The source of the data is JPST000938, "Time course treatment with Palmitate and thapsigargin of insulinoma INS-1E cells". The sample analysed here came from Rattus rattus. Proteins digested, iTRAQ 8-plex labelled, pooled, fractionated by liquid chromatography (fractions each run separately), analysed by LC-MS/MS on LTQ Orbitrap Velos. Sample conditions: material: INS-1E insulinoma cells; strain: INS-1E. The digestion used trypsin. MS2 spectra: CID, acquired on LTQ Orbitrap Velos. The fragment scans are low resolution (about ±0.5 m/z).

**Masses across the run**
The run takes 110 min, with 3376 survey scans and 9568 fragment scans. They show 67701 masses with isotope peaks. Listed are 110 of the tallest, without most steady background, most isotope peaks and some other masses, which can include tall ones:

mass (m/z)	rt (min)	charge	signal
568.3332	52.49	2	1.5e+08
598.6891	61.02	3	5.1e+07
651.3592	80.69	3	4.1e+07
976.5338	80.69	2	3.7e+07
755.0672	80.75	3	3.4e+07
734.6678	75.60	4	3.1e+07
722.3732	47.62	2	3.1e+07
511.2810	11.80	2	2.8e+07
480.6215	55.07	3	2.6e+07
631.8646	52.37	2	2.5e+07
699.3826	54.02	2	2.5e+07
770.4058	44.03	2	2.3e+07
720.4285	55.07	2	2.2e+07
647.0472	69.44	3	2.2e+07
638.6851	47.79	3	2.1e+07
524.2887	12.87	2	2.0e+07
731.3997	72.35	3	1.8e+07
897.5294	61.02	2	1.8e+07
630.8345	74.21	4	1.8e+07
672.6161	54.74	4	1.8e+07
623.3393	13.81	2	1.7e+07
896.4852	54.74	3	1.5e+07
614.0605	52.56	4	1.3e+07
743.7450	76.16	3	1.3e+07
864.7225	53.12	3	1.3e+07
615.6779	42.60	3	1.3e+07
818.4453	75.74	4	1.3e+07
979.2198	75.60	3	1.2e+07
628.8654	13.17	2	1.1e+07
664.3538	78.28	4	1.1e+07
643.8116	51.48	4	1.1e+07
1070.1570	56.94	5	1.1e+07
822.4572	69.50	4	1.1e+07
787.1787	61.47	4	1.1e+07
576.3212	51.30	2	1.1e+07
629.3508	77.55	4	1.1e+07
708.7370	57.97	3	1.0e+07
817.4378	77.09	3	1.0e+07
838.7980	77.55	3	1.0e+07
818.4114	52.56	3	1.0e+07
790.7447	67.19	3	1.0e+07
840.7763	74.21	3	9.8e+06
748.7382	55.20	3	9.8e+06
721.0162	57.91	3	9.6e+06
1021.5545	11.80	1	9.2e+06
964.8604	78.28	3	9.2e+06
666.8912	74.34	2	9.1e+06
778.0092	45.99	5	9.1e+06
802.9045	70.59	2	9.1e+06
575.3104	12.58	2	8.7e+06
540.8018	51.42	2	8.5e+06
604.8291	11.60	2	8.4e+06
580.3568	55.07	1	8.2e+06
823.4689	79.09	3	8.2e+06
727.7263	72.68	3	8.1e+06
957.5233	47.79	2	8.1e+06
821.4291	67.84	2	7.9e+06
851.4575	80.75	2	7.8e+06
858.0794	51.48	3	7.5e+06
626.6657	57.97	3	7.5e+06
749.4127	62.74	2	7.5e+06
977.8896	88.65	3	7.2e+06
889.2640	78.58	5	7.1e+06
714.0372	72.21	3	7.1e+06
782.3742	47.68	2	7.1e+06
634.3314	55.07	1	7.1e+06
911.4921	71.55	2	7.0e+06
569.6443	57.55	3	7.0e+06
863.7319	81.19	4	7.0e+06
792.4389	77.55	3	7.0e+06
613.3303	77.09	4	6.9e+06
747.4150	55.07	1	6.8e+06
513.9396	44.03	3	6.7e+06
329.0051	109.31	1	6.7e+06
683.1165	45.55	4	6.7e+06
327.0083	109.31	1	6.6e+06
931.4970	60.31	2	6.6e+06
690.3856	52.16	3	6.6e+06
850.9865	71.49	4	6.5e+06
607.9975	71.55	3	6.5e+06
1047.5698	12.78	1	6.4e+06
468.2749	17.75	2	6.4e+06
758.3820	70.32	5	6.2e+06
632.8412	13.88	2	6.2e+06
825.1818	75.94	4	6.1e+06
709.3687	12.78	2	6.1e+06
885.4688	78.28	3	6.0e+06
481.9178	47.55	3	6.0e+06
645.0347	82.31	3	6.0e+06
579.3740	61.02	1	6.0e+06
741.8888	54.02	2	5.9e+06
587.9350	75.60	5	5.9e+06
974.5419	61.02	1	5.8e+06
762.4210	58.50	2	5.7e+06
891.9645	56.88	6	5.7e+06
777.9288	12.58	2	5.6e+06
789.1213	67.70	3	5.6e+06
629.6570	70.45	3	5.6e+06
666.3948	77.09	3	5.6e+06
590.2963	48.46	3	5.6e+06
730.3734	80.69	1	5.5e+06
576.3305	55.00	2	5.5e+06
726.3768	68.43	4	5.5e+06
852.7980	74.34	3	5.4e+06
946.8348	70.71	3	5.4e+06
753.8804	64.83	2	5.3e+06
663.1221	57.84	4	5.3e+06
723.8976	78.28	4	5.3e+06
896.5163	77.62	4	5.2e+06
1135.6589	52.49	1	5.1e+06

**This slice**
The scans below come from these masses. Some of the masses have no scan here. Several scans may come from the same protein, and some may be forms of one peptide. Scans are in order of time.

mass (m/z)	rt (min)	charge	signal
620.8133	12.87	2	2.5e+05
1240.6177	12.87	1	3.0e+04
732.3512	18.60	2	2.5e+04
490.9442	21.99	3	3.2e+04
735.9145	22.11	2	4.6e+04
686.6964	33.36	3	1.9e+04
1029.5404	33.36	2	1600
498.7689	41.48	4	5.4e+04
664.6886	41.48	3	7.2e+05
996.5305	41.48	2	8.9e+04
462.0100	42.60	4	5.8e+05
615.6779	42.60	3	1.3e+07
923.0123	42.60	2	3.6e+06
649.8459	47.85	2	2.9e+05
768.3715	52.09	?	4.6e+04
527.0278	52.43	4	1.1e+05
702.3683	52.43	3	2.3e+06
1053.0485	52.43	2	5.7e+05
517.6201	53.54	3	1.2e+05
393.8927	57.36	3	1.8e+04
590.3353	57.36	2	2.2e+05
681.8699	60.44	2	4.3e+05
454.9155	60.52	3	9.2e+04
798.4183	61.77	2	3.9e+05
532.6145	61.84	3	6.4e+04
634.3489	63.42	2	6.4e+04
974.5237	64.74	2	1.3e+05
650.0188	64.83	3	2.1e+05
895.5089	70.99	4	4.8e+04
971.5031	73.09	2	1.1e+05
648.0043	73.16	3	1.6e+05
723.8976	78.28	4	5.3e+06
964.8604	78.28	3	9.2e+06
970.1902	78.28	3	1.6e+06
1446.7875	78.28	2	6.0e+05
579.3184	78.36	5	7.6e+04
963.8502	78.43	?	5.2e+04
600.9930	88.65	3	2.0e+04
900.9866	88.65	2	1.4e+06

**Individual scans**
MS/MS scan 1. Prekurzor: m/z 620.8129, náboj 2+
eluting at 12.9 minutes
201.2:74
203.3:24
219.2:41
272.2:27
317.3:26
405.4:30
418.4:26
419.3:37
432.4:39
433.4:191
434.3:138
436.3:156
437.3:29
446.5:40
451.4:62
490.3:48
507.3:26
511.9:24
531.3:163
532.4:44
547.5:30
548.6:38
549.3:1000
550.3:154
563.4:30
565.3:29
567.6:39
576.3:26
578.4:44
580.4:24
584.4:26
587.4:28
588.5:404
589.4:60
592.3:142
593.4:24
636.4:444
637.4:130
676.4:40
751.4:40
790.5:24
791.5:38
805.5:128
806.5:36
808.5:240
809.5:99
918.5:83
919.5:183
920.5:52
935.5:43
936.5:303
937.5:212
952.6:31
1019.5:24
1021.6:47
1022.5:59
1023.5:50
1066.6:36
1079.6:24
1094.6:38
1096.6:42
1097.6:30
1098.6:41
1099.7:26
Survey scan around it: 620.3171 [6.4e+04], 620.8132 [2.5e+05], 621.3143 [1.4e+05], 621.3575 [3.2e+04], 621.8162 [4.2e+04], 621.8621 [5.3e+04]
ID: [iTRAQ8plex]-QGDAEFNR, probability 0.99
Protein: Alpha-actinin-4 (Actn4, Q9QXQ0, Rattus norvegicus)
Peak annotations: 272.2 -> y2-NH3 | 405.4 -> a1 | 418.4 -> y3-H2O | 419.3 -> y3-NH3 | 433.4 -> b1 | 436.3 -> y3 | 437.3 -> y3 13C | 490.3 -> b2 | 565.3 -> y4 | 587.4 -> b3-H2O | 588.5 -> b3-NH3 | 589.4 -> b3-NH3 13C | 636.4 -> y5 | 637.4 -> y5 13C | 676.4 -> b4 | 751.4 -> y6 | 791.5 -> y7-NH3 | 805.5 -> b5 | 806.5 -> b5 13C | 808.5 -> y7 | 809.5 -> y7 13C | 935.5 -> b6-NH3 | 952.6 -> b6 | 1066.6 -> b7

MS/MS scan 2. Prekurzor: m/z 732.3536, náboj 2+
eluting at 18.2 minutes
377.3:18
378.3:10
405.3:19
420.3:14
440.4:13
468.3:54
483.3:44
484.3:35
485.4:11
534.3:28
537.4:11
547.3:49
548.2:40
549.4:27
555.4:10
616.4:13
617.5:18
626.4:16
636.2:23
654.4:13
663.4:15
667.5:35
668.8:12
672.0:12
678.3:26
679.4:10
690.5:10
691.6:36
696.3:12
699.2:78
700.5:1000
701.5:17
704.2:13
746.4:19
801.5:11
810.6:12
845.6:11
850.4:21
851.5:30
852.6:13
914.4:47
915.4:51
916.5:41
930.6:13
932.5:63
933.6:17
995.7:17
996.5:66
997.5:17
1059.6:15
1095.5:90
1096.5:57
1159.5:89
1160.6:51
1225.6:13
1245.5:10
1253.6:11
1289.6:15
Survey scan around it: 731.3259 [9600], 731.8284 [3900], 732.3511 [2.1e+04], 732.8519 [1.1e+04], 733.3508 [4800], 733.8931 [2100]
ID: [iTRAQ8plex]-YSVM[Oxidation]EETER, probability 0.90
Protein: RCG49451 (Pcdhb17, A6J374, Rattus norvegicus)
Peak annotations: 468.3 -> b1 | 534.3 -> y4 | 996.5 -> y8 | 997.5 -> y8 13C | 1160.6 -> b7

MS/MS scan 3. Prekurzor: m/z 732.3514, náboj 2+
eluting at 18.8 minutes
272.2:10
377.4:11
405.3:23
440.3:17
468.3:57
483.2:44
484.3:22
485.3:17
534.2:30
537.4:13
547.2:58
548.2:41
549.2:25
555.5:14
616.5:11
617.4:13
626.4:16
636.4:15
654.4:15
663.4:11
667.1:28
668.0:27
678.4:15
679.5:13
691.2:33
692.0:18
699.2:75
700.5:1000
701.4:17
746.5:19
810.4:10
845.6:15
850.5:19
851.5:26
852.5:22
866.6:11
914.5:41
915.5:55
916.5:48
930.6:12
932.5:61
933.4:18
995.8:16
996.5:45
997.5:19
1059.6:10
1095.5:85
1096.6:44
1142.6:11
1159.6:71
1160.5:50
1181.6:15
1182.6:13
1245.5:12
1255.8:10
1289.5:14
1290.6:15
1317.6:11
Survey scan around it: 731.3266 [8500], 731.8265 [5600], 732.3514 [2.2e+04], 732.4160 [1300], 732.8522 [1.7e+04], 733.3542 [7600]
Same precursor as scan 2. Recurring here: scan 2's b1, y4 and y8.
ID: [iTRAQ8plex]-YSVM[Oxidation]EETER, probability 0.90
Protein: RCG49451 (Pcdhb17, A6J374, Rattus norvegicus)
Peak annotations: 405.3 -> y3 | 468.3 -> b1 | 534.2 -> y4 | 996.5 -> y8 | 997.5 -> y8 13C | 1059.6 -> b6

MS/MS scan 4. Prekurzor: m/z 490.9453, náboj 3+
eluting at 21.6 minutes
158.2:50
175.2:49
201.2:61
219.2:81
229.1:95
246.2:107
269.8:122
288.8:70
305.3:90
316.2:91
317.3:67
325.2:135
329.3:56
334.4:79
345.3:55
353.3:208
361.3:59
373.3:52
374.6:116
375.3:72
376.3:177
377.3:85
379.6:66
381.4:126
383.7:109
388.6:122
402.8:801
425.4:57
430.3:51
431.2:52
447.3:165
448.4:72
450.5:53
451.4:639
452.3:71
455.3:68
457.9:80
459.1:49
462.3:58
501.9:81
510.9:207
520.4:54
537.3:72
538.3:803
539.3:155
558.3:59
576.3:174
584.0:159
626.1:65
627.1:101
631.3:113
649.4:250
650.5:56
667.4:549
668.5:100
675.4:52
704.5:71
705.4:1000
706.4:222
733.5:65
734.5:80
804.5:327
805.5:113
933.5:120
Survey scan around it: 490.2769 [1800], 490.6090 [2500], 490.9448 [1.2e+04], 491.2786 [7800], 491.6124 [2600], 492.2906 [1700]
ID: [iTRAQ8plex]-AAEEVESK[iTRAQ8plex], probability 0.99
Protein: Coiled-coil-helix-coiled-coil-helix domain containing 3 (Chchd3, A0A8I6AD55, Rattus norvegicus)
Peak annotations: 269.8 -> y2++ | 334.4 -> y3++ | 353.3 -> b4++ | 376.3 -> b1 | 383.7 -> y4++ | 402.8 -> b5++ | 447.3 -> b2 | 451.4 -> y1 | 452.3 -> y1 13C | 501.9 -> b7-H2O++ | 510.9 -> b7++ | 520.4 -> y2-H2O | 538.3 -> y2 | 539.3 -> y2 13C | 576.3 -> b3 | 649.4 -> y3-H2O | 667.4 -> y3 | 668.5 -> y3 13C | 705.4 -> b4 | 706.4 -> b4 13C | 804.5 -> b5 | 805.5 -> b5 13C | 933.5 -> b6

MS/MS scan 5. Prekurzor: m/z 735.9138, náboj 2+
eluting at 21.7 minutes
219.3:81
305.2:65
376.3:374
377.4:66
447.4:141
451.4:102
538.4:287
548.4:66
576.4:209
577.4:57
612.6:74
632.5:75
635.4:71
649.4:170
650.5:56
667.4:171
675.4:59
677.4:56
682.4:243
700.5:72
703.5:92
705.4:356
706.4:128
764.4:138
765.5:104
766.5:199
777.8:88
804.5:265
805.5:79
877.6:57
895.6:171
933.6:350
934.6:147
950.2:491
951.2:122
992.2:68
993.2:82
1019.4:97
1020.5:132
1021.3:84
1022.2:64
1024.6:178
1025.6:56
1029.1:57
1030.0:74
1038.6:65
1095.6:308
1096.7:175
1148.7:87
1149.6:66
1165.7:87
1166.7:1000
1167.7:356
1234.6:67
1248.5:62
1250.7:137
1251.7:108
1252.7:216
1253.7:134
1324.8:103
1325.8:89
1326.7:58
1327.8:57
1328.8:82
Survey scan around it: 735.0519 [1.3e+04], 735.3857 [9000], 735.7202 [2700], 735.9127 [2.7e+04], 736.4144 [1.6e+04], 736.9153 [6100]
The same neutral mass as scan 4, in a different charge state and at about the same time. The peaks in common include scan 4's b2, b3, b4, b5, b6, y1, y2 and y3.
ID: [iTRAQ8plex]-AAEEVESK[iTRAQ8plex], probability 0.99
Protein: Coiled-coil-helix-coiled-coil-helix domain containing 3 (Chchd3, A0A8I6AD55, Rattus norvegicus)
Peak annotations: 376.3 -> b1 | 377.4 -> b1 13C | 447.4 -> b2 | 451.4 -> y1 | 538.4 -> y2 | 576.4 -> b3 | 577.4 -> b3 13C | 649.4 -> y3-H2O | 667.4 -> y3 | 677.4 -> a4 | 705.4 -> b4 | 706.4 -> b4 13C | 766.5 -> y4 | 804.5 -> b5 | 805.5 -> b5 13C | 877.6 -> y5-H2O | 895.6 -> y5 | 933.6 -> b6 | 934.6 -> b6 13C | 1020.5 -> b7 | 1021.3 -> b7 13C | 1024.6 -> y6 | 1025.6 -> y6 13C | 1095.6 -> y7 | 1096.7 -> y7 13C

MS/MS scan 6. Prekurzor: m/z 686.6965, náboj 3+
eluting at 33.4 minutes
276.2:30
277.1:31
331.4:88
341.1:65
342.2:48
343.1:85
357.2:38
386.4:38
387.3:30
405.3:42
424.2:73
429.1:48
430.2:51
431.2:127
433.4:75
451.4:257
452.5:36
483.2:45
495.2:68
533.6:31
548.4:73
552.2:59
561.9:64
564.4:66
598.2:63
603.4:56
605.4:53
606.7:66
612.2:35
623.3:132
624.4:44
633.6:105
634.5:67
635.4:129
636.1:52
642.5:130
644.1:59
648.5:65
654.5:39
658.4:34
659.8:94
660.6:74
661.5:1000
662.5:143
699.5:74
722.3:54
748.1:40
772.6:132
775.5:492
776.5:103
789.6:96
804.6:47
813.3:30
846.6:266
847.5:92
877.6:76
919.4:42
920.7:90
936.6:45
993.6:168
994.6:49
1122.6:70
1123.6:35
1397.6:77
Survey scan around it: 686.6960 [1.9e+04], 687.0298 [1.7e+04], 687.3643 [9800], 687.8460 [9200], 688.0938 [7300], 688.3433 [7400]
ID: [iTRAQ8plex]-QDGAVAM[Oxidation]EM[Oxidation]QPLK[iTRAQ8plex], probability 0.99
Protein: Plasma membrane calcium-transporting ATPase 3 (Atp2b3, Q64568, Rattus norvegicus)
Peak annotations: 331.4 -> y3++ | 405.3 -> a1 | 451.4 -> y1 | 452.5 -> y1 13C | 533.6 -> y6++ | 548.4 -> b2 | 561.9 -> b8++ | 564.4 -> y2 | 605.4 -> b3 | 633.6 -> y8-H2O++ | 635.4 -> b9++ | 642.5 -> y8++ | 648.5 -> a4 | 658.4 -> b4-H2O | 661.5 -> y3 | 662.5 -> y3 13C | 699.5 -> b10++ | 772.6 -> y4-NH3 | 775.5 -> b5 | 776.5 -> b5 13C | 789.6 -> y4 | 846.6 -> b6 | 847.5 -> b6 13C | 936.6 -> y5 | 993.6 -> b7 | 994.6 -> b7 13C | 1122.6 -> b8 | 1123.6 -> b8 13C | 1397.6 -> b10

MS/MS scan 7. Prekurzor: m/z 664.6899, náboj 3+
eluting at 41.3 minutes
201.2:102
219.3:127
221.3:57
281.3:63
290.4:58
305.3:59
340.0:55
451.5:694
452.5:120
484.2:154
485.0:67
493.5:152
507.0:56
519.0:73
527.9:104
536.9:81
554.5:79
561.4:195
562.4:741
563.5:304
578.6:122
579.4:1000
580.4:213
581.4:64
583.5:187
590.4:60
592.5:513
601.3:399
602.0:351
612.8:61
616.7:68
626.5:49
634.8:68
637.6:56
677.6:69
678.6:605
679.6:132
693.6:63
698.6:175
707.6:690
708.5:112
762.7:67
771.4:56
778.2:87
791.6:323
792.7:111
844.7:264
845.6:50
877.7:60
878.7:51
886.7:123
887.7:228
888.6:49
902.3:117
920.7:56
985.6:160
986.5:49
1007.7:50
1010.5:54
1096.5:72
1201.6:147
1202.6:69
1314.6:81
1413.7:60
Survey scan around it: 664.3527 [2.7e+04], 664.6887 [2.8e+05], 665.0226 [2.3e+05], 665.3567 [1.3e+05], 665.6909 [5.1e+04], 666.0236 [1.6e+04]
ID: [Acetyl]-M[Oxidation]TM[Oxidation]DK[iTRAQ8plex]SELVQK[iTRAQ8plex], probability 0.99
Protein: 14-3-3 protein beta/alpha (Ywhab, P35213, Rattus norvegicus)
Peak annotations: 290.4 -> y2++ | 340.0 -> y3++ | 451.5 -> y1 | 452.5 -> y1 13C | 484.2 -> b5-H2O++ | 493.5 -> b5++ | 527.9 -> b6-H2O++ | 536.9 -> b6++ | 561.4 -> y2-H2O | 562.4 -> y2-NH3 or y9-H2O+++ | 579.4 -> y2 | 580.4 -> y2 13C | 592.5 -> b7-H2O++ | 601.3 -> b7++ | 678.6 -> y3 | 679.6 -> y3 13C | 698.6 -> b9-H2O++ | 707.6 -> b9++ | 771.4 -> b10++ | 778.2 -> y8++ | 791.6 -> y4 | 792.7 -> y4 13C | 902.3 -> y10++ | 920.7 -> y5 | 985.6 -> b5 | 986.5 -> b5 13C | 1007.7 -> y6 | 1201.6 -> b7 | 1202.6 -> b7 13C | 1314.6 -> b8 | 1413.7 -> b9

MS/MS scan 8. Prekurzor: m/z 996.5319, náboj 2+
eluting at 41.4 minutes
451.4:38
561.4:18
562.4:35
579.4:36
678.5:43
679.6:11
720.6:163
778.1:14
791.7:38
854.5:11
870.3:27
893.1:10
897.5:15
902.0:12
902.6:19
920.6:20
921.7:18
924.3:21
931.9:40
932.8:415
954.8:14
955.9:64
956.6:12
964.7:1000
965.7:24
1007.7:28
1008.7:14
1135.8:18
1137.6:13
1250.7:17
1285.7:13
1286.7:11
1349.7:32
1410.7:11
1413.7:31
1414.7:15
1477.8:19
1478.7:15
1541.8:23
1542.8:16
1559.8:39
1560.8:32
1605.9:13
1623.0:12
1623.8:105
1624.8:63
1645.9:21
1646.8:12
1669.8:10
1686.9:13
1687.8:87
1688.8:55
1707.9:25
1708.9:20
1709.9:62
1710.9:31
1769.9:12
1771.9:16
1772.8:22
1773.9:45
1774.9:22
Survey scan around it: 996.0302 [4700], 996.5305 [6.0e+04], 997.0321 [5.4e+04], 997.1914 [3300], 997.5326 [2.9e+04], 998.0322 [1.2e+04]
Same neutral mass as scan 7, in a different charge state and at about the same time. Recurring here: scan 7's b9, y1, y2, y3, y4, y5 and y6.
ID: [Acetyl]-M[Oxidation]TM[Oxidation]DK[iTRAQ8plex]SELVQK[iTRAQ8plex], probability 0.90
Protein: 14-3-3 protein beta/alpha (Ywhab, P35213, Rattus norvegicus)
Peak annotations: 451.4 -> y1 | 562.4 -> y2-NH3 | 579.4 -> y2 | 678.5 -> y3 | 679.6 -> y3 13C | 720.6 -> y7++ | 791.7 -> y4 | 920.6 -> y5 | 1007.7 -> y6 | 1008.7 -> y6 13C | 1413.7 -> b9 | 1414.7 -> b9 13C | 1541.8 -> b10 | 1542.8 -> b10 13C

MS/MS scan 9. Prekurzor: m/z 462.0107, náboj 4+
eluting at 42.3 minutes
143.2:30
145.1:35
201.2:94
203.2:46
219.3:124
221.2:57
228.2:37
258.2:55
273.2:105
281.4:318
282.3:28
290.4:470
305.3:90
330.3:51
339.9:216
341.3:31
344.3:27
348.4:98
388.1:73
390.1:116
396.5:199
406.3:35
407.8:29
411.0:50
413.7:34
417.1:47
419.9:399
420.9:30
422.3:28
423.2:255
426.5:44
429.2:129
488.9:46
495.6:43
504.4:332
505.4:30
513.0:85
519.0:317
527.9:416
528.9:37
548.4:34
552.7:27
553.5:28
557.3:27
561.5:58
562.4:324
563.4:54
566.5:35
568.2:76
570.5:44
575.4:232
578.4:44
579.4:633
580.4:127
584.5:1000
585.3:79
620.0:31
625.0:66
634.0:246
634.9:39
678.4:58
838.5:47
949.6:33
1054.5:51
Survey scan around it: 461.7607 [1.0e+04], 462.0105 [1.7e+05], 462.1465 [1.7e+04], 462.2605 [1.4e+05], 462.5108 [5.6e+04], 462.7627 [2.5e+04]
Relative to scan 7, the neutral mass is about 147.03 Da lighter. Recurring here: scan 7's y2, y2++, y3 and y3++. Moved by the same mass, divided by the ion's charge: scan 7's b5 to 838.5 (b4 here), b5++ to 419.9 (b4++ here), b7 to 1054.5 (b6 here), b7++ to 527.9 (b6++ here), b9++ to 634.0 (b8++ here).
ID: [Acetyl]-TM[Oxidation]DK[iTRAQ8plex]SELVQK[iTRAQ8plex], probability 0.99
Protein: 14-3-3 protein beta/alpha (Ywhab, P35213, Rattus norvegicus)
Peak annotations: 273.2 -> b2-H2O | 290.4 -> y2++ | 339.9 -> y3++ | 388.1 -> b3-H2O | 396.5 -> y4++ | 406.3 -> b3 | 419.9 -> b4++ | 504.4 -> y6++ | 519.0 -> y8+++ or b6-H2O++ | 527.9 -> b6++ | 575.4 -> b7-H2O++ | 579.4 -> y2 | 580.4 -> y2 13C | 584.5 -> b7++ | 634.0 -> b8++ | 678.4 -> y3 | 838.5 -> b4 | 1054.5 -> b6

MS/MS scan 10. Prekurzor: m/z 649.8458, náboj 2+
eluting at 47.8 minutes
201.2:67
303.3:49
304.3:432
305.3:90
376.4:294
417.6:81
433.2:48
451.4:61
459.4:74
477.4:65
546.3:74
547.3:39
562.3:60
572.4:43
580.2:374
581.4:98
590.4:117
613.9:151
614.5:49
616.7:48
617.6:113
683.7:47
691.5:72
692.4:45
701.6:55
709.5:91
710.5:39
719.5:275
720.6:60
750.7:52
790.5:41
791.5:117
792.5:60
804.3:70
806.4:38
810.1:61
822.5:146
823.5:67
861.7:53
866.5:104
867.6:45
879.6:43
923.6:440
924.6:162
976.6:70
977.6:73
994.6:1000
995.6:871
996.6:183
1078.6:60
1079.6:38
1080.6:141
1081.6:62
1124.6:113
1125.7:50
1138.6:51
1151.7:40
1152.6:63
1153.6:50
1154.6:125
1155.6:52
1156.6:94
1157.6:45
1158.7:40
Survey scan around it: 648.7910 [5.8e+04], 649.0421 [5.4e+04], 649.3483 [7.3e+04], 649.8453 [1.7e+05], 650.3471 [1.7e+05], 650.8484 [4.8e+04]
ID: [iTRAQ8plex]-ATLEFEER, probability 0.98
Protein: protein-serine/threonine phosphatase (Ssh2, A0ABK0L091, Rattus norvegicus)
Peak annotations: 304.3 -> y2 | 376.4 -> b1 | 433.2 -> y3 | 459.4 -> b2-H2O | 477.4 -> b2 | 562.3 -> y4-H2O | 572.4 -> b3-H2O | 580.2 -> y4 | 581.4 -> y4 13C | 590.4 -> b3 | 701.6 -> b4-H2O | 709.5 -> y5 | 710.5 -> y5 13C | 719.5 -> b4 | 720.6 -> b4 13C | 822.5 -> y6 | 823.5 -> y6 13C | 866.5 -> b5 | 867.6 -> b5 13C | 923.6 -> y7 | 924.6 -> y7 13C | 977.6 -> b6-H2O | 1124.6 -> b7 | 1125.7 -> b7 13C

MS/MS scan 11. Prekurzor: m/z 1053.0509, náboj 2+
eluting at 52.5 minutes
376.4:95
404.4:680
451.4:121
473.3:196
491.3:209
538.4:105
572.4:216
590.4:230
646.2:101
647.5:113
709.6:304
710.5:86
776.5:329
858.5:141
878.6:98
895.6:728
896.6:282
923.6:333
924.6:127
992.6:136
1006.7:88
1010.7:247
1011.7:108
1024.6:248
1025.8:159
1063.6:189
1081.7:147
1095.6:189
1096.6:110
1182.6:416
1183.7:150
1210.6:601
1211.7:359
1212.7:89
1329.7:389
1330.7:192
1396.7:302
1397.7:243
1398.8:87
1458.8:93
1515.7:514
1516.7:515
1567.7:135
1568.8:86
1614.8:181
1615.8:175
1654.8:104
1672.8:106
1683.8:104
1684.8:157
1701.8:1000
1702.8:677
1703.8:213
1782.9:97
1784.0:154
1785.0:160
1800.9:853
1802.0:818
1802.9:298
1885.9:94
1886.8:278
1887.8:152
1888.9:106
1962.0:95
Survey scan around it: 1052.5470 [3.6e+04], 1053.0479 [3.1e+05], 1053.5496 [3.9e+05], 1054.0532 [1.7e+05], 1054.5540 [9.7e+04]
ID: [iTRAQ8plex]-VSVGEFSAEGEGNSK[iTRAQ8plex], probability 0.99
Protein: Double-stranded RNA-binding protein Staufen homolog 2 (Stau2, Q68SB1, Rattus norvegicus)
Peak annotations: 376.4 -> a1 | 404.4 -> b1 | 451.4 -> y1 | 473.3 -> b2-H2O | 491.3 -> b2 | 538.4 -> y2 | 572.4 -> b3-H2O | 590.4 -> b3 | 647.5 -> b4 | 709.6 -> y4 | 710.5 -> y4 13C | 776.5 -> b5 | 878.6 -> y6-NH3 | 895.6 -> y6 | 896.6 -> y6 13C | 923.6 -> b6 | 924.6 -> b6 13C | 992.6 -> b7-H2O | 1010.7 -> b7 | 1011.7 -> b7 13C | 1024.6 -> y7 | 1025.8 -> y7 13C | 1063.6 -> b8-H2O | 1081.7 -> b8 | 1095.6 -> y8 | 1096.6 -> y8 13C | 1182.6 -> y9 | 1183.7 -> y9 13C | 1210.6 -> b9 | 1211.7 -> b9 13C | 1329.7 -> y10 | 1330.7 -> y10 13C | 1396.7 -> b11 | 1397.7 -> b11 13C | 1458.8 -> y11 | 1515.7 -> y12 | 1516.7 -> y12 13C | 1567.7 -> b13 | 1568.8 -> b13 13C | 1614.8 -> y13 | 1615.8 -> y13 13C | 1654.8 -> b14 | 1684.8 -> y14-NH3 | 1701.8 -> y14 | 1702.8 -> y14 13C

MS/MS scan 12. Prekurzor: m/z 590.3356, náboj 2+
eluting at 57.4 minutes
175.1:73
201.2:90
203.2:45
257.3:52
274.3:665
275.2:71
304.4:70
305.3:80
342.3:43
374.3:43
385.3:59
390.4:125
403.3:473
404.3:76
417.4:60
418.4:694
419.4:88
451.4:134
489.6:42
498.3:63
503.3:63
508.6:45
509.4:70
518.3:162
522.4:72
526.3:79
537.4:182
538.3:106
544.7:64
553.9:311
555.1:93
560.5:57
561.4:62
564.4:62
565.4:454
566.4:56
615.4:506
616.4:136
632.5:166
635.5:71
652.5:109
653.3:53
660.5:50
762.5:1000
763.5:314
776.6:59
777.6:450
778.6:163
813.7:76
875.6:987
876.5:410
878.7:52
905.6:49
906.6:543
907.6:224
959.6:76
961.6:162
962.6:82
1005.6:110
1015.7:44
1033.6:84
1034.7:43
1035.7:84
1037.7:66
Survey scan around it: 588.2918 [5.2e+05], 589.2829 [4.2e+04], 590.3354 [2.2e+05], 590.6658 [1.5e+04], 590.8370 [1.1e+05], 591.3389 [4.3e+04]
ID: [iTRAQ8plex]-LFPDEVR, probability 0.95
Protein: Coilin (Coil, A0ABK0LLE4, Rattus norvegicus)
Peak annotations: 175.1 -> y1 | 257.3 -> y2-NH3 | 274.3 -> y2 | 385.3 -> y3-H2O | 390.4 -> a1 | 403.3 -> y3 | 404.3 -> y3 13C | 418.4 -> b1 | 419.4 -> b1 13C | 518.3 -> y4 | 537.4 -> a2 | 565.4 -> b2 | 566.4 -> b2 13C | 615.4 -> y5 | 616.4 -> y5 13C | 762.5 -> y6 | 763.5 -> y6 13C | 777.6 -> b4 | 778.6 -> b4 13C | 878.7 -> a5 | 906.6 -> b5 | 907.6 -> b5 13C | 1005.6 -> b6

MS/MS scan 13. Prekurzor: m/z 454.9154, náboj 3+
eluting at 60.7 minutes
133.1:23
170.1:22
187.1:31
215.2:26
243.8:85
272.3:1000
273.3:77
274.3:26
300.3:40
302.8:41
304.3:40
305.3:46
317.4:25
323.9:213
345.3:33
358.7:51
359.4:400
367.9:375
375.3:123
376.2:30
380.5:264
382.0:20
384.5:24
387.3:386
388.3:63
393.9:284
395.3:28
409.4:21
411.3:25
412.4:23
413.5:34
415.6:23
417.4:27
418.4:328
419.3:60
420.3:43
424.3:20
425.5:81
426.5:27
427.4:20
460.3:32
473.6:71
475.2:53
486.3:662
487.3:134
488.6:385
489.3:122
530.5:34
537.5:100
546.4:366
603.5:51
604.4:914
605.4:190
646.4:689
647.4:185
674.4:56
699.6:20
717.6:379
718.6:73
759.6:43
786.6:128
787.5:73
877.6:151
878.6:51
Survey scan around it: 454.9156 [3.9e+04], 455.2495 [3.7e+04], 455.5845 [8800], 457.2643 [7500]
ID: [iTRAQ8plex]-LGELC[Carbamidomethyl]VDPR, probability 0.99
Protein: Protein MON2 homolog (Mon2, D3ZCG3, Rattus norvegicus)
Peak annotations: 243.8 -> y4++ | 272.3 -> y2 | 323.9 -> y5++ | 359.4 -> b4++ | 380.5 -> y6++ | 387.3 -> y3 | 388.3 -> y3 13C | 418.4 -> b1 | 419.3 -> b1 13C | 486.3 -> y4 | 487.3 -> y4 13C | 488.6 -> b6++ | 537.5 -> b7-H2O++ | 546.4 -> b7++ | 604.4 -> b3 | 605.4 -> b3 13C | 646.4 -> y5 | 647.4 -> y5 13C | 717.6 -> b4 | 718.6 -> b4 13C | 759.6 -> y6 | 877.6 -> b5 | 878.6 -> b5 13C

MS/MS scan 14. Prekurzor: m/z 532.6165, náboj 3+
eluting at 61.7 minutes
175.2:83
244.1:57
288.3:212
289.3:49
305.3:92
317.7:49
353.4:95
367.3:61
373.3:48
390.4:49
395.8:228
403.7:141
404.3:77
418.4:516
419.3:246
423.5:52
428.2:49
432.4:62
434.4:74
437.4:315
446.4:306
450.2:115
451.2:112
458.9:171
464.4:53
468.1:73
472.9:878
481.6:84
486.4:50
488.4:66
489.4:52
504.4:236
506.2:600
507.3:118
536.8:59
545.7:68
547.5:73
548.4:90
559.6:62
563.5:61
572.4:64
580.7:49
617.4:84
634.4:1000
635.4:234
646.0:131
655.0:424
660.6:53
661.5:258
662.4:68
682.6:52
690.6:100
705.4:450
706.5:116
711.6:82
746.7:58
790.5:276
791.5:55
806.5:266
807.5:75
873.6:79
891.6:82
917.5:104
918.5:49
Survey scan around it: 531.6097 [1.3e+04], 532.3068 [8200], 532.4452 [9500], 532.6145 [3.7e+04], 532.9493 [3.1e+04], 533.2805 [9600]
ID: [iTRAQ8plex]-LDQETAQW[Dioxidation]LR, probability 0.90
Protein: Phosphoglucomutase 2 (Pgm2, F7FLB2, Rattus norvegicus)
Peak annotations: 175.2 -> y1 | 288.3 -> y2 | 317.7 -> y4++ | 353.4 -> y5++ | 390.4 -> a1 | 403.7 -> y6++ | 418.4 -> b1 | 437.4 -> b5-H2O++ | 446.4 -> b5++ | 472.9 -> b6-H2O++ | 488.4 -> y3-H2O | 506.2 -> y3 | 507.3 -> y3 13C | 536.8 -> b7-H2O++ | 617.4 -> y4-NH3 | 634.4 -> y4 | 635.4 -> y4 13C | 646.0 -> b8-H2O++ | 655.0 -> b8++ | 661.5 -> b3 | 662.4 -> b3 13C | 705.4 -> y5 | 706.5 -> y5 13C | 711.6 -> b9++ | 790.5 -> b4 | 791.5 -> b4 13C | 806.5 -> y6 | 807.5 -> y6 13C | 891.6 -> b5 | 917.5 -> y7-H2O | 918.5 -> y7-H2O 13C

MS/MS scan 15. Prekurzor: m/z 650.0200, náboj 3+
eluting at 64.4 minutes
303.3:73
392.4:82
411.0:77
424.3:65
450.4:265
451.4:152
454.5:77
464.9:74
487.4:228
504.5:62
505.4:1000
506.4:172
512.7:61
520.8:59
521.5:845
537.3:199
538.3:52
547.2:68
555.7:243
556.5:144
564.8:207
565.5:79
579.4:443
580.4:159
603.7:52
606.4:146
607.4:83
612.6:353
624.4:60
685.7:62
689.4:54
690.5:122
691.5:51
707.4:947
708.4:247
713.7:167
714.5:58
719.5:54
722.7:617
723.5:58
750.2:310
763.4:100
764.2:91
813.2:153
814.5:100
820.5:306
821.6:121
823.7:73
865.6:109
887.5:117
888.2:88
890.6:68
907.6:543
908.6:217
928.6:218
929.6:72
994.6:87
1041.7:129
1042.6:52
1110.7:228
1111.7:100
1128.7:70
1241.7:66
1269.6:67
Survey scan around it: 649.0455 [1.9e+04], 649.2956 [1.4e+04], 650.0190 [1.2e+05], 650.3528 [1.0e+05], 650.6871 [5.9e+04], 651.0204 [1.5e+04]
ID: [iTRAQ8plex]-SIPPDNLSIQEFQR, probability 0.99
Protein: Protein MON2 homolog (Mon2, D3ZCG3, Rattus norvegicus)
Peak annotations: 303.3 -> y2 | 392.4 -> b1 | 411.0 -> y6++ | 450.4 -> y3 | 454.5 -> y7++ | 487.4 -> b2-H2O | 505.4 -> b2 | 506.4 -> b2 13C | 521.5 -> b7++ | 564.8 -> b8++ | 579.4 -> y4 | 580.4 -> y4 13C | 612.6 -> b9-H2O++ | 685.7 -> b10++ | 689.4 -> y5-H2O | 690.5 -> y5-NH3 | 691.5 -> y5-NH3 13C | 707.4 -> y5 | 708.4 -> y5 13C | 722.7 -> y12++ | 750.2 -> b11++ | 814.5 -> b5 or b12-H2O++ | 820.5 -> y6 | 821.6 -> y6 13C | 823.7 -> b12++ | 887.5 -> b13++ | 890.6 -> y7-NH3 | 907.6 -> y7 | 908.6 -> y7 13C | 928.6 -> b6 | 929.6 -> b6 13C | 1041.7 -> b7 | 1042.6 -> b7 13C | 1110.7 -> b8-H2O | 1111.7 -> b8-H2O 13C | 1128.7 -> b8 | 1241.7 -> b9

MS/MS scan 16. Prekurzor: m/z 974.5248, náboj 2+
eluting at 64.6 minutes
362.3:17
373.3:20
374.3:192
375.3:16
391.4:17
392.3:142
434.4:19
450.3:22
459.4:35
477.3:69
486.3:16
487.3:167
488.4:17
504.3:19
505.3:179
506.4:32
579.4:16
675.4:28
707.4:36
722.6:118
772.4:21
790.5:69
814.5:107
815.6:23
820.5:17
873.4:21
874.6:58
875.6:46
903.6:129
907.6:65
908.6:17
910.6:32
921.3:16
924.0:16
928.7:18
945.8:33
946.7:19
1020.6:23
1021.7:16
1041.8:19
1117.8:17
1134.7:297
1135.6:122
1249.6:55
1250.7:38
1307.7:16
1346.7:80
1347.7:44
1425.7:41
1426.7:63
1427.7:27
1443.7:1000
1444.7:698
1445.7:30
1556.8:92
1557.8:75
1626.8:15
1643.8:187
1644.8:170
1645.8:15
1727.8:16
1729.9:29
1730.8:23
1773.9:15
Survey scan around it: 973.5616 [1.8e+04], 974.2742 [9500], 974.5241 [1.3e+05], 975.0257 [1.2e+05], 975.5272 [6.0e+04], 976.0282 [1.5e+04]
The same neutral mass as scan 15, in a different charge state and at about the same time. The peaks in common include that scan's b1, b2, y3, y5, y6, y7 and y12++.
ID: [iTRAQ8plex]-SIPPDNLSIQEFQR, probability 0.99
Protein: Protein MON2 homolog (Mon2, D3ZCG3, Rattus norvegicus)
Peak annotations: 392.3 -> b1 | 450.3 -> y3 | 477.3 -> a2 | 487.3 -> b2-H2O | 488.4 -> b2-H2O 13C | 505.3 -> b2 | 506.4 -> b2 13C | 707.4 -> y5 | 722.6 -> y12++ | 814.5 -> b5 | 815.6 -> b5 13C | 820.5 -> y6 | 907.6 -> y7 | 908.6 -> y7 13C | 910.6 -> b6-H2O | 1020.6 -> y8 | 1021.7 -> y8 13C | 1134.7 -> y9 | 1135.6 -> y9 13C | 1249.6 -> y10 | 1250.7 -> y10 13C | 1346.7 -> y11 | 1347.7 -> y11 13C | 1425.7 -> y12-H2O | 1426.7 -> y12-NH3 | 1427.7 -> y12-NH3 13C | 1443.7 -> y12 | 1444.7 -> y12 13C | 1556.8 -> y13 | 1557.8 -> y13 13C

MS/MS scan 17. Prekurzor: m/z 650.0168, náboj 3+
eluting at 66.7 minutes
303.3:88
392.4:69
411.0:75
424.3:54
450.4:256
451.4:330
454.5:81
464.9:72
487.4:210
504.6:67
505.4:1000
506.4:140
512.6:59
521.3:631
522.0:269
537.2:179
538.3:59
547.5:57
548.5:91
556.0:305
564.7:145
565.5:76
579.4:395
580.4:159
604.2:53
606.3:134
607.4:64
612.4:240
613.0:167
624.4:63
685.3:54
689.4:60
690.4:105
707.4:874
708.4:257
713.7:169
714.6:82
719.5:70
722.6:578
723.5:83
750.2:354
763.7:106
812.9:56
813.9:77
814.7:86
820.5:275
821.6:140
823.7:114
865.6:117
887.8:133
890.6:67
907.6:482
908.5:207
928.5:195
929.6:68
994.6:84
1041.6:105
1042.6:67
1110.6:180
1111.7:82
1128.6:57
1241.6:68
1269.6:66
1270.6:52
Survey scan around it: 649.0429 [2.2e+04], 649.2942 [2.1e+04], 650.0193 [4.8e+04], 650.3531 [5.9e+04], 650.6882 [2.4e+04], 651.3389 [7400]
The same neutral mass as scan 16, in a different charge state, but 2 min later. The peaks in common include scan 16's b1, b2, y3, y5, y6, y7 and y12++.
ID: [iTRAQ8plex]-SIPPDNLSIQEFQR, probability 0.99
Protein: Protein MON2 homolog (Mon2, D3ZCG3, Rattus norvegicus)
Peak annotations: 303.3 -> y2 | 392.4 -> b1 | 411.0 -> y6++ | 450.4 -> y3 | 454.5 -> y7++ | 487.4 -> b2-H2O | 505.4 -> b2 | 506.4 -> b2 13C | 512.6 -> b7-H2O++ | 521.3 -> b7++ | 556.0 -> b8-H2O++ | 564.7 -> b8++ | 579.4 -> y4 | 580.4 -> y4 13C | 612.4 -> b9-H2O++ | 689.4 -> y5-H2O | 690.4 -> y5-NH3 | 707.4 -> y5 | 708.4 -> y5 13C | 722.6 -> y12++ | 750.2 -> b11++ | 814.7 -> b12-H2O++ or b5 | 820.5 -> y6 | 821.6 -> y6 13C | 823.7 -> b12++ | 887.8 -> b13++ | 890.6 -> y7-NH3 | 907.6 -> y7 | 908.5 -> y7 13C | 928.5 -> b6 | 929.6 -> b6 13C | 1041.6 -> b7 | 1042.6 -> b7 13C | 1128.6 -> b8

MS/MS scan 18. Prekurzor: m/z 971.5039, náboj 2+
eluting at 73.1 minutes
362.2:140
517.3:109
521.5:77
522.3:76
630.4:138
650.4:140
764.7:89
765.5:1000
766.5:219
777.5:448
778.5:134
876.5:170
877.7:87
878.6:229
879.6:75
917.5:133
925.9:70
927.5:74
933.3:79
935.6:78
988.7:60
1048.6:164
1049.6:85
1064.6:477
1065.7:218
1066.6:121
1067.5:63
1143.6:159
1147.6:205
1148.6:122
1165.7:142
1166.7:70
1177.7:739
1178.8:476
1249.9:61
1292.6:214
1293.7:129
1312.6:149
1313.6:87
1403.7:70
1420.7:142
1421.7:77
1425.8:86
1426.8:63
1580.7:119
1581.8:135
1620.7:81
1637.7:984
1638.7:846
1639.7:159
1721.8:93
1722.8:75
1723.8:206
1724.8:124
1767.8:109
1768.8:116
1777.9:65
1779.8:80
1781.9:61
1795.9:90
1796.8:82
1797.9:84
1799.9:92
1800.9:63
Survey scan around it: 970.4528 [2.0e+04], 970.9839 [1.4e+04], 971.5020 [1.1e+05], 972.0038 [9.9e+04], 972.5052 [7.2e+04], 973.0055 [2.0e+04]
ID: [iTRAQ8plex]-GC[Carbamidomethyl]QDITSVFLNVER, probability 0.99
Protein: Putative GTP-binding protein 6 (Gtpbp6, A0A8I5ZU18, Rattus norvegicus)
Peak annotations: 362.2 -> b1 | 517.3 -> y4 | 630.4 -> y5 | 650.4 -> b3 | 765.5 -> b4 | 766.5 -> b4 13C | 777.5 -> y6 | 778.5 -> y6 13C | 876.5 -> y7 | 877.7 -> y7 13C | 878.6 -> b5 | 879.6 -> b5 13C | 1048.6 -> b7-H2O | 1049.6 -> b7-H2O 13C | 1064.6 -> y9 | 1065.7 -> y9 13C | 1066.6 -> b7 | 1067.5 -> b7 13C | 1147.6 -> b8-H2O | 1165.7 -> b8 | 1166.7 -> b8 13C | 1177.7 -> y10 | 1178.8 -> y10 13C | 1292.6 -> y11 | 1293.7 -> y11 13C | 1312.6 -> b9 | 1313.6 -> b9 13C | 1403.7 -> y12-NH3 | 1420.7 -> y12 | 1421.7 -> y12 13C | 1425.8 -> b10 | 1426.8 -> b10 13C | 1580.7 -> y13 | 1581.8 -> y13 13C | 1767.8 -> b13 | 1768.8 -> b13 13C

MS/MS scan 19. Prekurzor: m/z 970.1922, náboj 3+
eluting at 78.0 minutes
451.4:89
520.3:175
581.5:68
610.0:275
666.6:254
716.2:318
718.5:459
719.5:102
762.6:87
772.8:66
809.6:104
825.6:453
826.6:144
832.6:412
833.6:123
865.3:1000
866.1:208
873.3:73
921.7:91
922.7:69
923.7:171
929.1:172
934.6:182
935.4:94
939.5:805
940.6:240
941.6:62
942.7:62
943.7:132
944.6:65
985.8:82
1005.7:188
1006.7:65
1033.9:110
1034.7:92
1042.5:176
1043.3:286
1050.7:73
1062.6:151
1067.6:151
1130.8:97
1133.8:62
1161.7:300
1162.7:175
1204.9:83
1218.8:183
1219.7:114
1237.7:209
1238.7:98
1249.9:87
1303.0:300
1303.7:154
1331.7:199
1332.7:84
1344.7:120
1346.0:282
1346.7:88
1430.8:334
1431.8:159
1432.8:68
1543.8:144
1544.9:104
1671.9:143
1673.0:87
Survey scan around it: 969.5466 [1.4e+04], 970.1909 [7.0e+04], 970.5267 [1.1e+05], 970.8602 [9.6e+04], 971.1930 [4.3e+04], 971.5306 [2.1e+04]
ID: [iTRAQ8plex]-TNELGDAGVGLVLQGLQNP[Oxidation]TC[Carbamidomethyl]K[iTRAQ8plex], probability 0.75 or something unlisted, probability 0.25
Protein: Ribonuclease inhibitor (Rnh1, P29315, Rattus norvegicus), if the peptide is right
Peak annotations: 451.4 -> y1 | 520.3 -> b2 | 581.5 -> b9++ | 610.0 -> b10++ | 666.6 -> b11++ | 716.2 -> b12++ | 762.6 -> b4 | 772.8 -> b13++ | 825.6 -> y4 | 826.6 -> y4 13C | 865.3 -> b15++ | 921.7 -> b16++ | 934.6 -> b6 | 939.5 -> y5 | 940.6 -> y5 13C | 943.7 -> y15-H2O++ | 985.8 -> b17++ | 1042.5 -> b18++ | 1050.7 -> y6-NH3 | 1062.6 -> b8 | 1067.6 -> y6 | 1130.8 -> y19++ | 1133.8 -> a9 | 1161.7 -> b9 | 1218.8 -> b10 | 1237.7 -> y8 | 1238.7 -> y8 13C | 1331.7 -> b11 | 1332.7 -> b11 13C | 1430.8 -> b12 | 1431.8 -> b12 13C | 1543.8 -> b13 | 1544.9 -> b13 13C | 1671.9 -> b14 | 1673.0 -> b14 13C

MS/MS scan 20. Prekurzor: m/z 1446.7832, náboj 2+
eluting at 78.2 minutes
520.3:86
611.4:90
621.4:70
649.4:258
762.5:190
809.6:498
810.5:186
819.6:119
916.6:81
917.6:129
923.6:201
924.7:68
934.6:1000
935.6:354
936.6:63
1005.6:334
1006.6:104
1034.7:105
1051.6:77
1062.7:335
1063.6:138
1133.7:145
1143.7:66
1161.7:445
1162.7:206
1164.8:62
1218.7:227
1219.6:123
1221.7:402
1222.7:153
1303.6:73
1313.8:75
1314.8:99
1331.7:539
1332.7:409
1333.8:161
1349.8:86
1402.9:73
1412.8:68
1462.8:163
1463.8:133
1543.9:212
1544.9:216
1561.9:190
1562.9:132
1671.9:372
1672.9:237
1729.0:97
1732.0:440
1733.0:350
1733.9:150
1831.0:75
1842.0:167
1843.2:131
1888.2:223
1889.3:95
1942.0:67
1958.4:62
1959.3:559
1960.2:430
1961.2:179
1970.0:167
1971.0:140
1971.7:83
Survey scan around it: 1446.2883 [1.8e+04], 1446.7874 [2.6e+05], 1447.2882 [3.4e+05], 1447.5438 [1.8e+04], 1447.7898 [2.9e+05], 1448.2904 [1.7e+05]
ID: [iTRAQ8plex]-TNELGDAGVGLVLQGLQNPTC[Carbamidomethyl]K[iTRAQ8plex], probability 0.99
Protein: Ribonuclease inhibitor (Rnh1, P29315, Rattus norvegicus)
Peak annotations: 520.3 -> b2 | 611.4 -> y2 | 621.4 -> a3 | 649.4 -> b3 | 762.5 -> b4 | 809.6 -> y4 | 810.5 -> y4 13C | 819.6 -> b5 | 916.6 -> b6-H2O | 917.6 -> b6-NH3 | 923.6 -> y5 | 924.7 -> y5 13C | 934.6 -> b6 | 935.6 -> b6 13C | 1005.6 -> b7 | 1006.6 -> b7 13C | 1034.7 -> a8 | 1051.6 -> y6 | 1062.7 -> b8 | 1063.6 -> b8 13C | 1133.7 -> a9 | 1143.7 -> b9-H2O | 1161.7 -> b9 | 1162.7 -> b9 13C | 1164.8 -> y7 | 1218.7 -> b10 | 1219.6 -> b10 13C | 1221.7 -> y8 | 1222.7 -> y8 13C | 1313.8 -> b11-H2O | 1314.8 -> b11-NH3 | 1331.7 -> b11 | 1332.7 -> b11 13C | 1349.8 -> y9 | 1402.9 -> a12 | 1412.8 -> b12-H2O | 1462.8 -> y10 | 1463.8 -> y10 13C | 1543.9 -> b13 | 1561.9 -> y11 | 1562.9 -> y11 13C | 1671.9 -> b14 | 1672.9 -> b14 13C | 1729.0 -> b15 | 1732.0 -> y13 | 1733.0 -> y13 13C | 1831.0 -> y14 | 1842.0 -> b16 | 1843.2 -> b16 13C | 1888.2 -> y15 | 1889.3 -> y15 13C | 1959.3 -> y16 | 1960.2 -> y16 13C | 1970.0 -> b17 | 1971.0 -> b17 13C

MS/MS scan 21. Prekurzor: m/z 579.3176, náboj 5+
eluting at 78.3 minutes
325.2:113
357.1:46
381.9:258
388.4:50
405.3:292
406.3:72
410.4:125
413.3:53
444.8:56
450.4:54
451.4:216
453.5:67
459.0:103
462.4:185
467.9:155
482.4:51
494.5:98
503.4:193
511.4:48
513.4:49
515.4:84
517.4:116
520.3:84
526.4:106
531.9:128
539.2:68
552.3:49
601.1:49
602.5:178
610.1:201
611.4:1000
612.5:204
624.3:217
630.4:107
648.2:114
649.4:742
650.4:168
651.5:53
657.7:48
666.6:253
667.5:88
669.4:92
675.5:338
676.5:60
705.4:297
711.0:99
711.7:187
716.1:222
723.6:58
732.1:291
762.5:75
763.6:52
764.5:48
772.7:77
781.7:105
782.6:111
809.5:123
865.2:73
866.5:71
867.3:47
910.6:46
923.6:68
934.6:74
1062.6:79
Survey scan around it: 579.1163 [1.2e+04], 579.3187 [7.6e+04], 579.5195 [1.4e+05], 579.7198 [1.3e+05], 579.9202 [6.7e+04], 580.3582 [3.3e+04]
Same neutral mass as scan 20, at another charge and at about the same time. Recurring here: scan 20's b2, b3, b4, b6, b8, y2, y4 and y5.
ID: [iTRAQ8plex]-TNELGDAGVGLVLQGLQNPTC[Carbamidomethyl]K[iTRAQ8plex], probability 0.99
Protein: Ribonuclease inhibitor (Rnh1, P29315, Rattus norvegicus)
Peak annotations: 405.3 -> y4++ | 451.4 -> y1 | 462.4 -> y5++ | 503.4 -> b2-NH3 or b7++ | 520.3 -> b2 | 526.4 -> y6++ | 611.4 -> y2 | 612.5 -> y2 13C | 649.4 -> b3 | 650.4 -> b3 13C | 666.6 -> b11++ | 675.5 -> y9++ | 716.1 -> b12++ | 732.1 -> y10++ | 762.5 -> b4 | 781.7 -> y11++ | 809.5 -> y4 | 865.2 -> b15++ | 866.5 -> y13++ | 923.6 -> y5 | 934.6 -> b6 | 1062.6 -> b8

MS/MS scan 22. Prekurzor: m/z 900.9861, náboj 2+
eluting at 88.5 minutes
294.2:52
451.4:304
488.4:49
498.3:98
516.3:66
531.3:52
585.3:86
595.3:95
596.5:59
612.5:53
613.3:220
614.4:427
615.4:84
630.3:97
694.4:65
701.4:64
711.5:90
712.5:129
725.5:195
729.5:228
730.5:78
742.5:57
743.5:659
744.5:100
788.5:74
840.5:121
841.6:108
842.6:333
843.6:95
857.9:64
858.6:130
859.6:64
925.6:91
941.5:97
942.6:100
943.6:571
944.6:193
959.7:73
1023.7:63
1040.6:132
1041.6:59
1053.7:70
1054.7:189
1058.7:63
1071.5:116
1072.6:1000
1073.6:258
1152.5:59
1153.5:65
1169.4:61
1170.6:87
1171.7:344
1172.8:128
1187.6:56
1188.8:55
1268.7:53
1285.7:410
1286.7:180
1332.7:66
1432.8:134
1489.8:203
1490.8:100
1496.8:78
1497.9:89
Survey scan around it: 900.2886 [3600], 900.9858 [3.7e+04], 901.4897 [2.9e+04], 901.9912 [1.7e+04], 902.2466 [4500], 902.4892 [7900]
ID: [iTRAQ8plex]-M[Oxidation]DYLTTFTGK[iTRAQ8plex], probability 0.90
Protein: Oxidation resistance protein 1 (Oxr1, Q4V8B0, Rattus norvegicus)
Peak annotations: 451.4 -> y1 | 712.5 -> b3-H2O | 840.5 -> y5-NH3 | 941.5 -> y6-NH3 | 1053.7 -> y7-H2O | 1054.7 -> y7-NH3 | 1071.5 -> y7

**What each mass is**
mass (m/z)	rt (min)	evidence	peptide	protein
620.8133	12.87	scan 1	[iTRAQ8plex]-QGDAEFNR	Actn4
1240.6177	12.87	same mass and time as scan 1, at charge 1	[iTRAQ8plex]-QGDAEFNR	Actn4
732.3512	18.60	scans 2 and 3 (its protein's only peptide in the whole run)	[iTRAQ8plex]-YSVM[Oxidation]EETER	Pcdhb17 (rests on one peptide)
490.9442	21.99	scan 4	[iTRAQ8plex]-AAEEVESK[iTRAQ8plex]	Chchd3
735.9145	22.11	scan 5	[iTRAQ8plex]-AAEEVESK[iTRAQ8plex]	Chchd3
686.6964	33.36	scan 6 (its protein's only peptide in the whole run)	[iTRAQ8plex]-QDGAVAM[Oxidation]EM[Oxidation]QPLK[iTRAQ8plex]	Atp2b3 (rests on one peptide)
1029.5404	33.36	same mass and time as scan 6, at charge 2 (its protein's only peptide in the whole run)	[iTRAQ8plex]-QDGAVAM[Oxidation]EM[Oxidation]QPLK[iTRAQ8plex]	Atp2b3 (rests on one peptide)
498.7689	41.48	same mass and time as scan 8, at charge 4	[Acetyl]-M[Oxidation]TM[Oxidation]DK[iTRAQ8plex]SELVQK[iTRAQ8plex]	Ywhab
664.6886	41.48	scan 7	[Acetyl]-M[Oxidation]TM[Oxidation]DK[iTRAQ8plex]SELVQK[iTRAQ8plex]	Ywhab
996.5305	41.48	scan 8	[Acetyl]-M[Oxidation]TM[Oxidation]DK[iTRAQ8plex]SELVQK[iTRAQ8plex]	Ywhab
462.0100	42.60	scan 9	[Acetyl]-TM[Oxidation]DK[iTRAQ8plex]SELVQK[iTRAQ8plex]	Ywhab
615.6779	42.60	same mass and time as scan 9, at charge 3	[Acetyl]-TM[Oxidation]DK[iTRAQ8plex]SELVQK[iTRAQ8plex]	Ywhab
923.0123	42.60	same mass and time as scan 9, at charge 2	[Acetyl]-TM[Oxidation]DK[iTRAQ8plex]SELVQK[iTRAQ8plex]	Ywhab
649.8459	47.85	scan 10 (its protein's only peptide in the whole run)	[iTRAQ8plex]-ATLEFEER	Ssh2 (rests on one peptide)
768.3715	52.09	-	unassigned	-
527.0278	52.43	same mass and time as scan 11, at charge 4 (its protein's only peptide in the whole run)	[iTRAQ8plex]-VSVGEFSAEGEGNSK[iTRAQ8plex]	Stau2 (rests on one peptide)
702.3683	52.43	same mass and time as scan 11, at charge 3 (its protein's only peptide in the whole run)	[iTRAQ8plex]-VSVGEFSAEGEGNSK[iTRAQ8plex]	Stau2 (rests on one peptide)
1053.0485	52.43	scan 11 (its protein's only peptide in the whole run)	[iTRAQ8plex]-VSVGEFSAEGEGNSK[iTRAQ8plex]	Stau2 (rests on one peptide)
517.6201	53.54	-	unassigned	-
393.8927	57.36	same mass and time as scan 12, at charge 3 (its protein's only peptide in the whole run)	[iTRAQ8plex]-LFPDEVR	Coil (rests on one peptide)
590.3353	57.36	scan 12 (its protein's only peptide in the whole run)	[iTRAQ8plex]-LFPDEVR	Coil (rests on one peptide)
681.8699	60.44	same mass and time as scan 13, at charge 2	[iTRAQ8plex]-LGELC[Carbamidomethyl]VDPR	Mon2
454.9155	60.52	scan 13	[iTRAQ8plex]-LGELC[Carbamidomethyl]VDPR	Mon2
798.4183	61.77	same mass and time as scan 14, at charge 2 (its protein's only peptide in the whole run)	[iTRAQ8plex]-LDQETAQW[Dioxidation]LR	Pgm2 (rests on one peptide)
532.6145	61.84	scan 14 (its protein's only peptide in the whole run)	[iTRAQ8plex]-LDQETAQW[Dioxidation]LR	Pgm2 (rests on one peptide)
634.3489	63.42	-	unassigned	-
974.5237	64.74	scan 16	[iTRAQ8plex]-SIPPDNLSIQEFQR	Mon2
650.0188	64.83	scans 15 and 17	[iTRAQ8plex]-SIPPDNLSIQEFQR	Mon2
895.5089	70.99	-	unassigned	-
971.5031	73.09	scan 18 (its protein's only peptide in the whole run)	[iTRAQ8plex]-GC[Carbamidomethyl]QDITSVFLNVER	Gtpbp6 (rests on one peptide)
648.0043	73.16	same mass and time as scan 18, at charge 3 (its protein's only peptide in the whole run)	[iTRAQ8plex]-GC[Carbamidomethyl]QDITSVFLNVER	Gtpbp6 (rests on one peptide)
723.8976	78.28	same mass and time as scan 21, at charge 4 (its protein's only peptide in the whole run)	[iTRAQ8plex]-TNELGDAGVGLVLQGLQNPTC[Carbamidomethyl]K[iTRAQ8plex]	Rnh1 (rests on one peptide)
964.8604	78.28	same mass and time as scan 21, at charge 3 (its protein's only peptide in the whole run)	[iTRAQ8plex]-TNELGDAGVGLVLQGLQNPTC[Carbamidomethyl]K[iTRAQ8plex]	Rnh1 (rests on one peptide)
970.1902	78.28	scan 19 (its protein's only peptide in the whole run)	[iTRAQ8plex]-TNELGDAGVGLVLQGLQNP[Oxidation]TC[Carbamidomethyl]K[iTRAQ8plex] (uncertain)	Rnh1, if the peptide is right (rests on one peptide)
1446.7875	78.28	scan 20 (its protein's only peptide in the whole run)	[iTRAQ8plex]-TNELGDAGVGLVLQGLQNPTC[Carbamidomethyl]K[iTRAQ8plex]	Rnh1 (rests on one peptide)
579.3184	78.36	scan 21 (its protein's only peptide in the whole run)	[iTRAQ8plex]-TNELGDAGVGLVLQGLQNPTC[Carbamidomethyl]K[iTRAQ8plex]	Rnh1 (rests on one peptide)
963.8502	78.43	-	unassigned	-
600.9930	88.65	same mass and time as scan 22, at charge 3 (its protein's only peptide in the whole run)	[iTRAQ8plex]-M[Oxidation]DYLTTFTGK[iTRAQ8plex]	Oxr1 (rests on one peptide)
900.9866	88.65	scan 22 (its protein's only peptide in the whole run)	[iTRAQ8plex]-M[Oxidation]DYLTTFTGK[iTRAQ8plex]	Oxr1 (rests on one peptide)

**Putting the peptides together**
- Scans 7, 8 and 9: 2 peptides of 14-3-3 protein beta/alpha (Ywhab, P35213, Rattus norvegicus). These scans cover residues 1-11 of its 246 residues.
- Scans 13, 15, 16 and 17: 2 peptides of Protein MON2 homolog (Mon2, D3ZCG3, Rattus norvegicus). These scans cover residues 1027-1035 and 1503-1516 of its 1715 residues.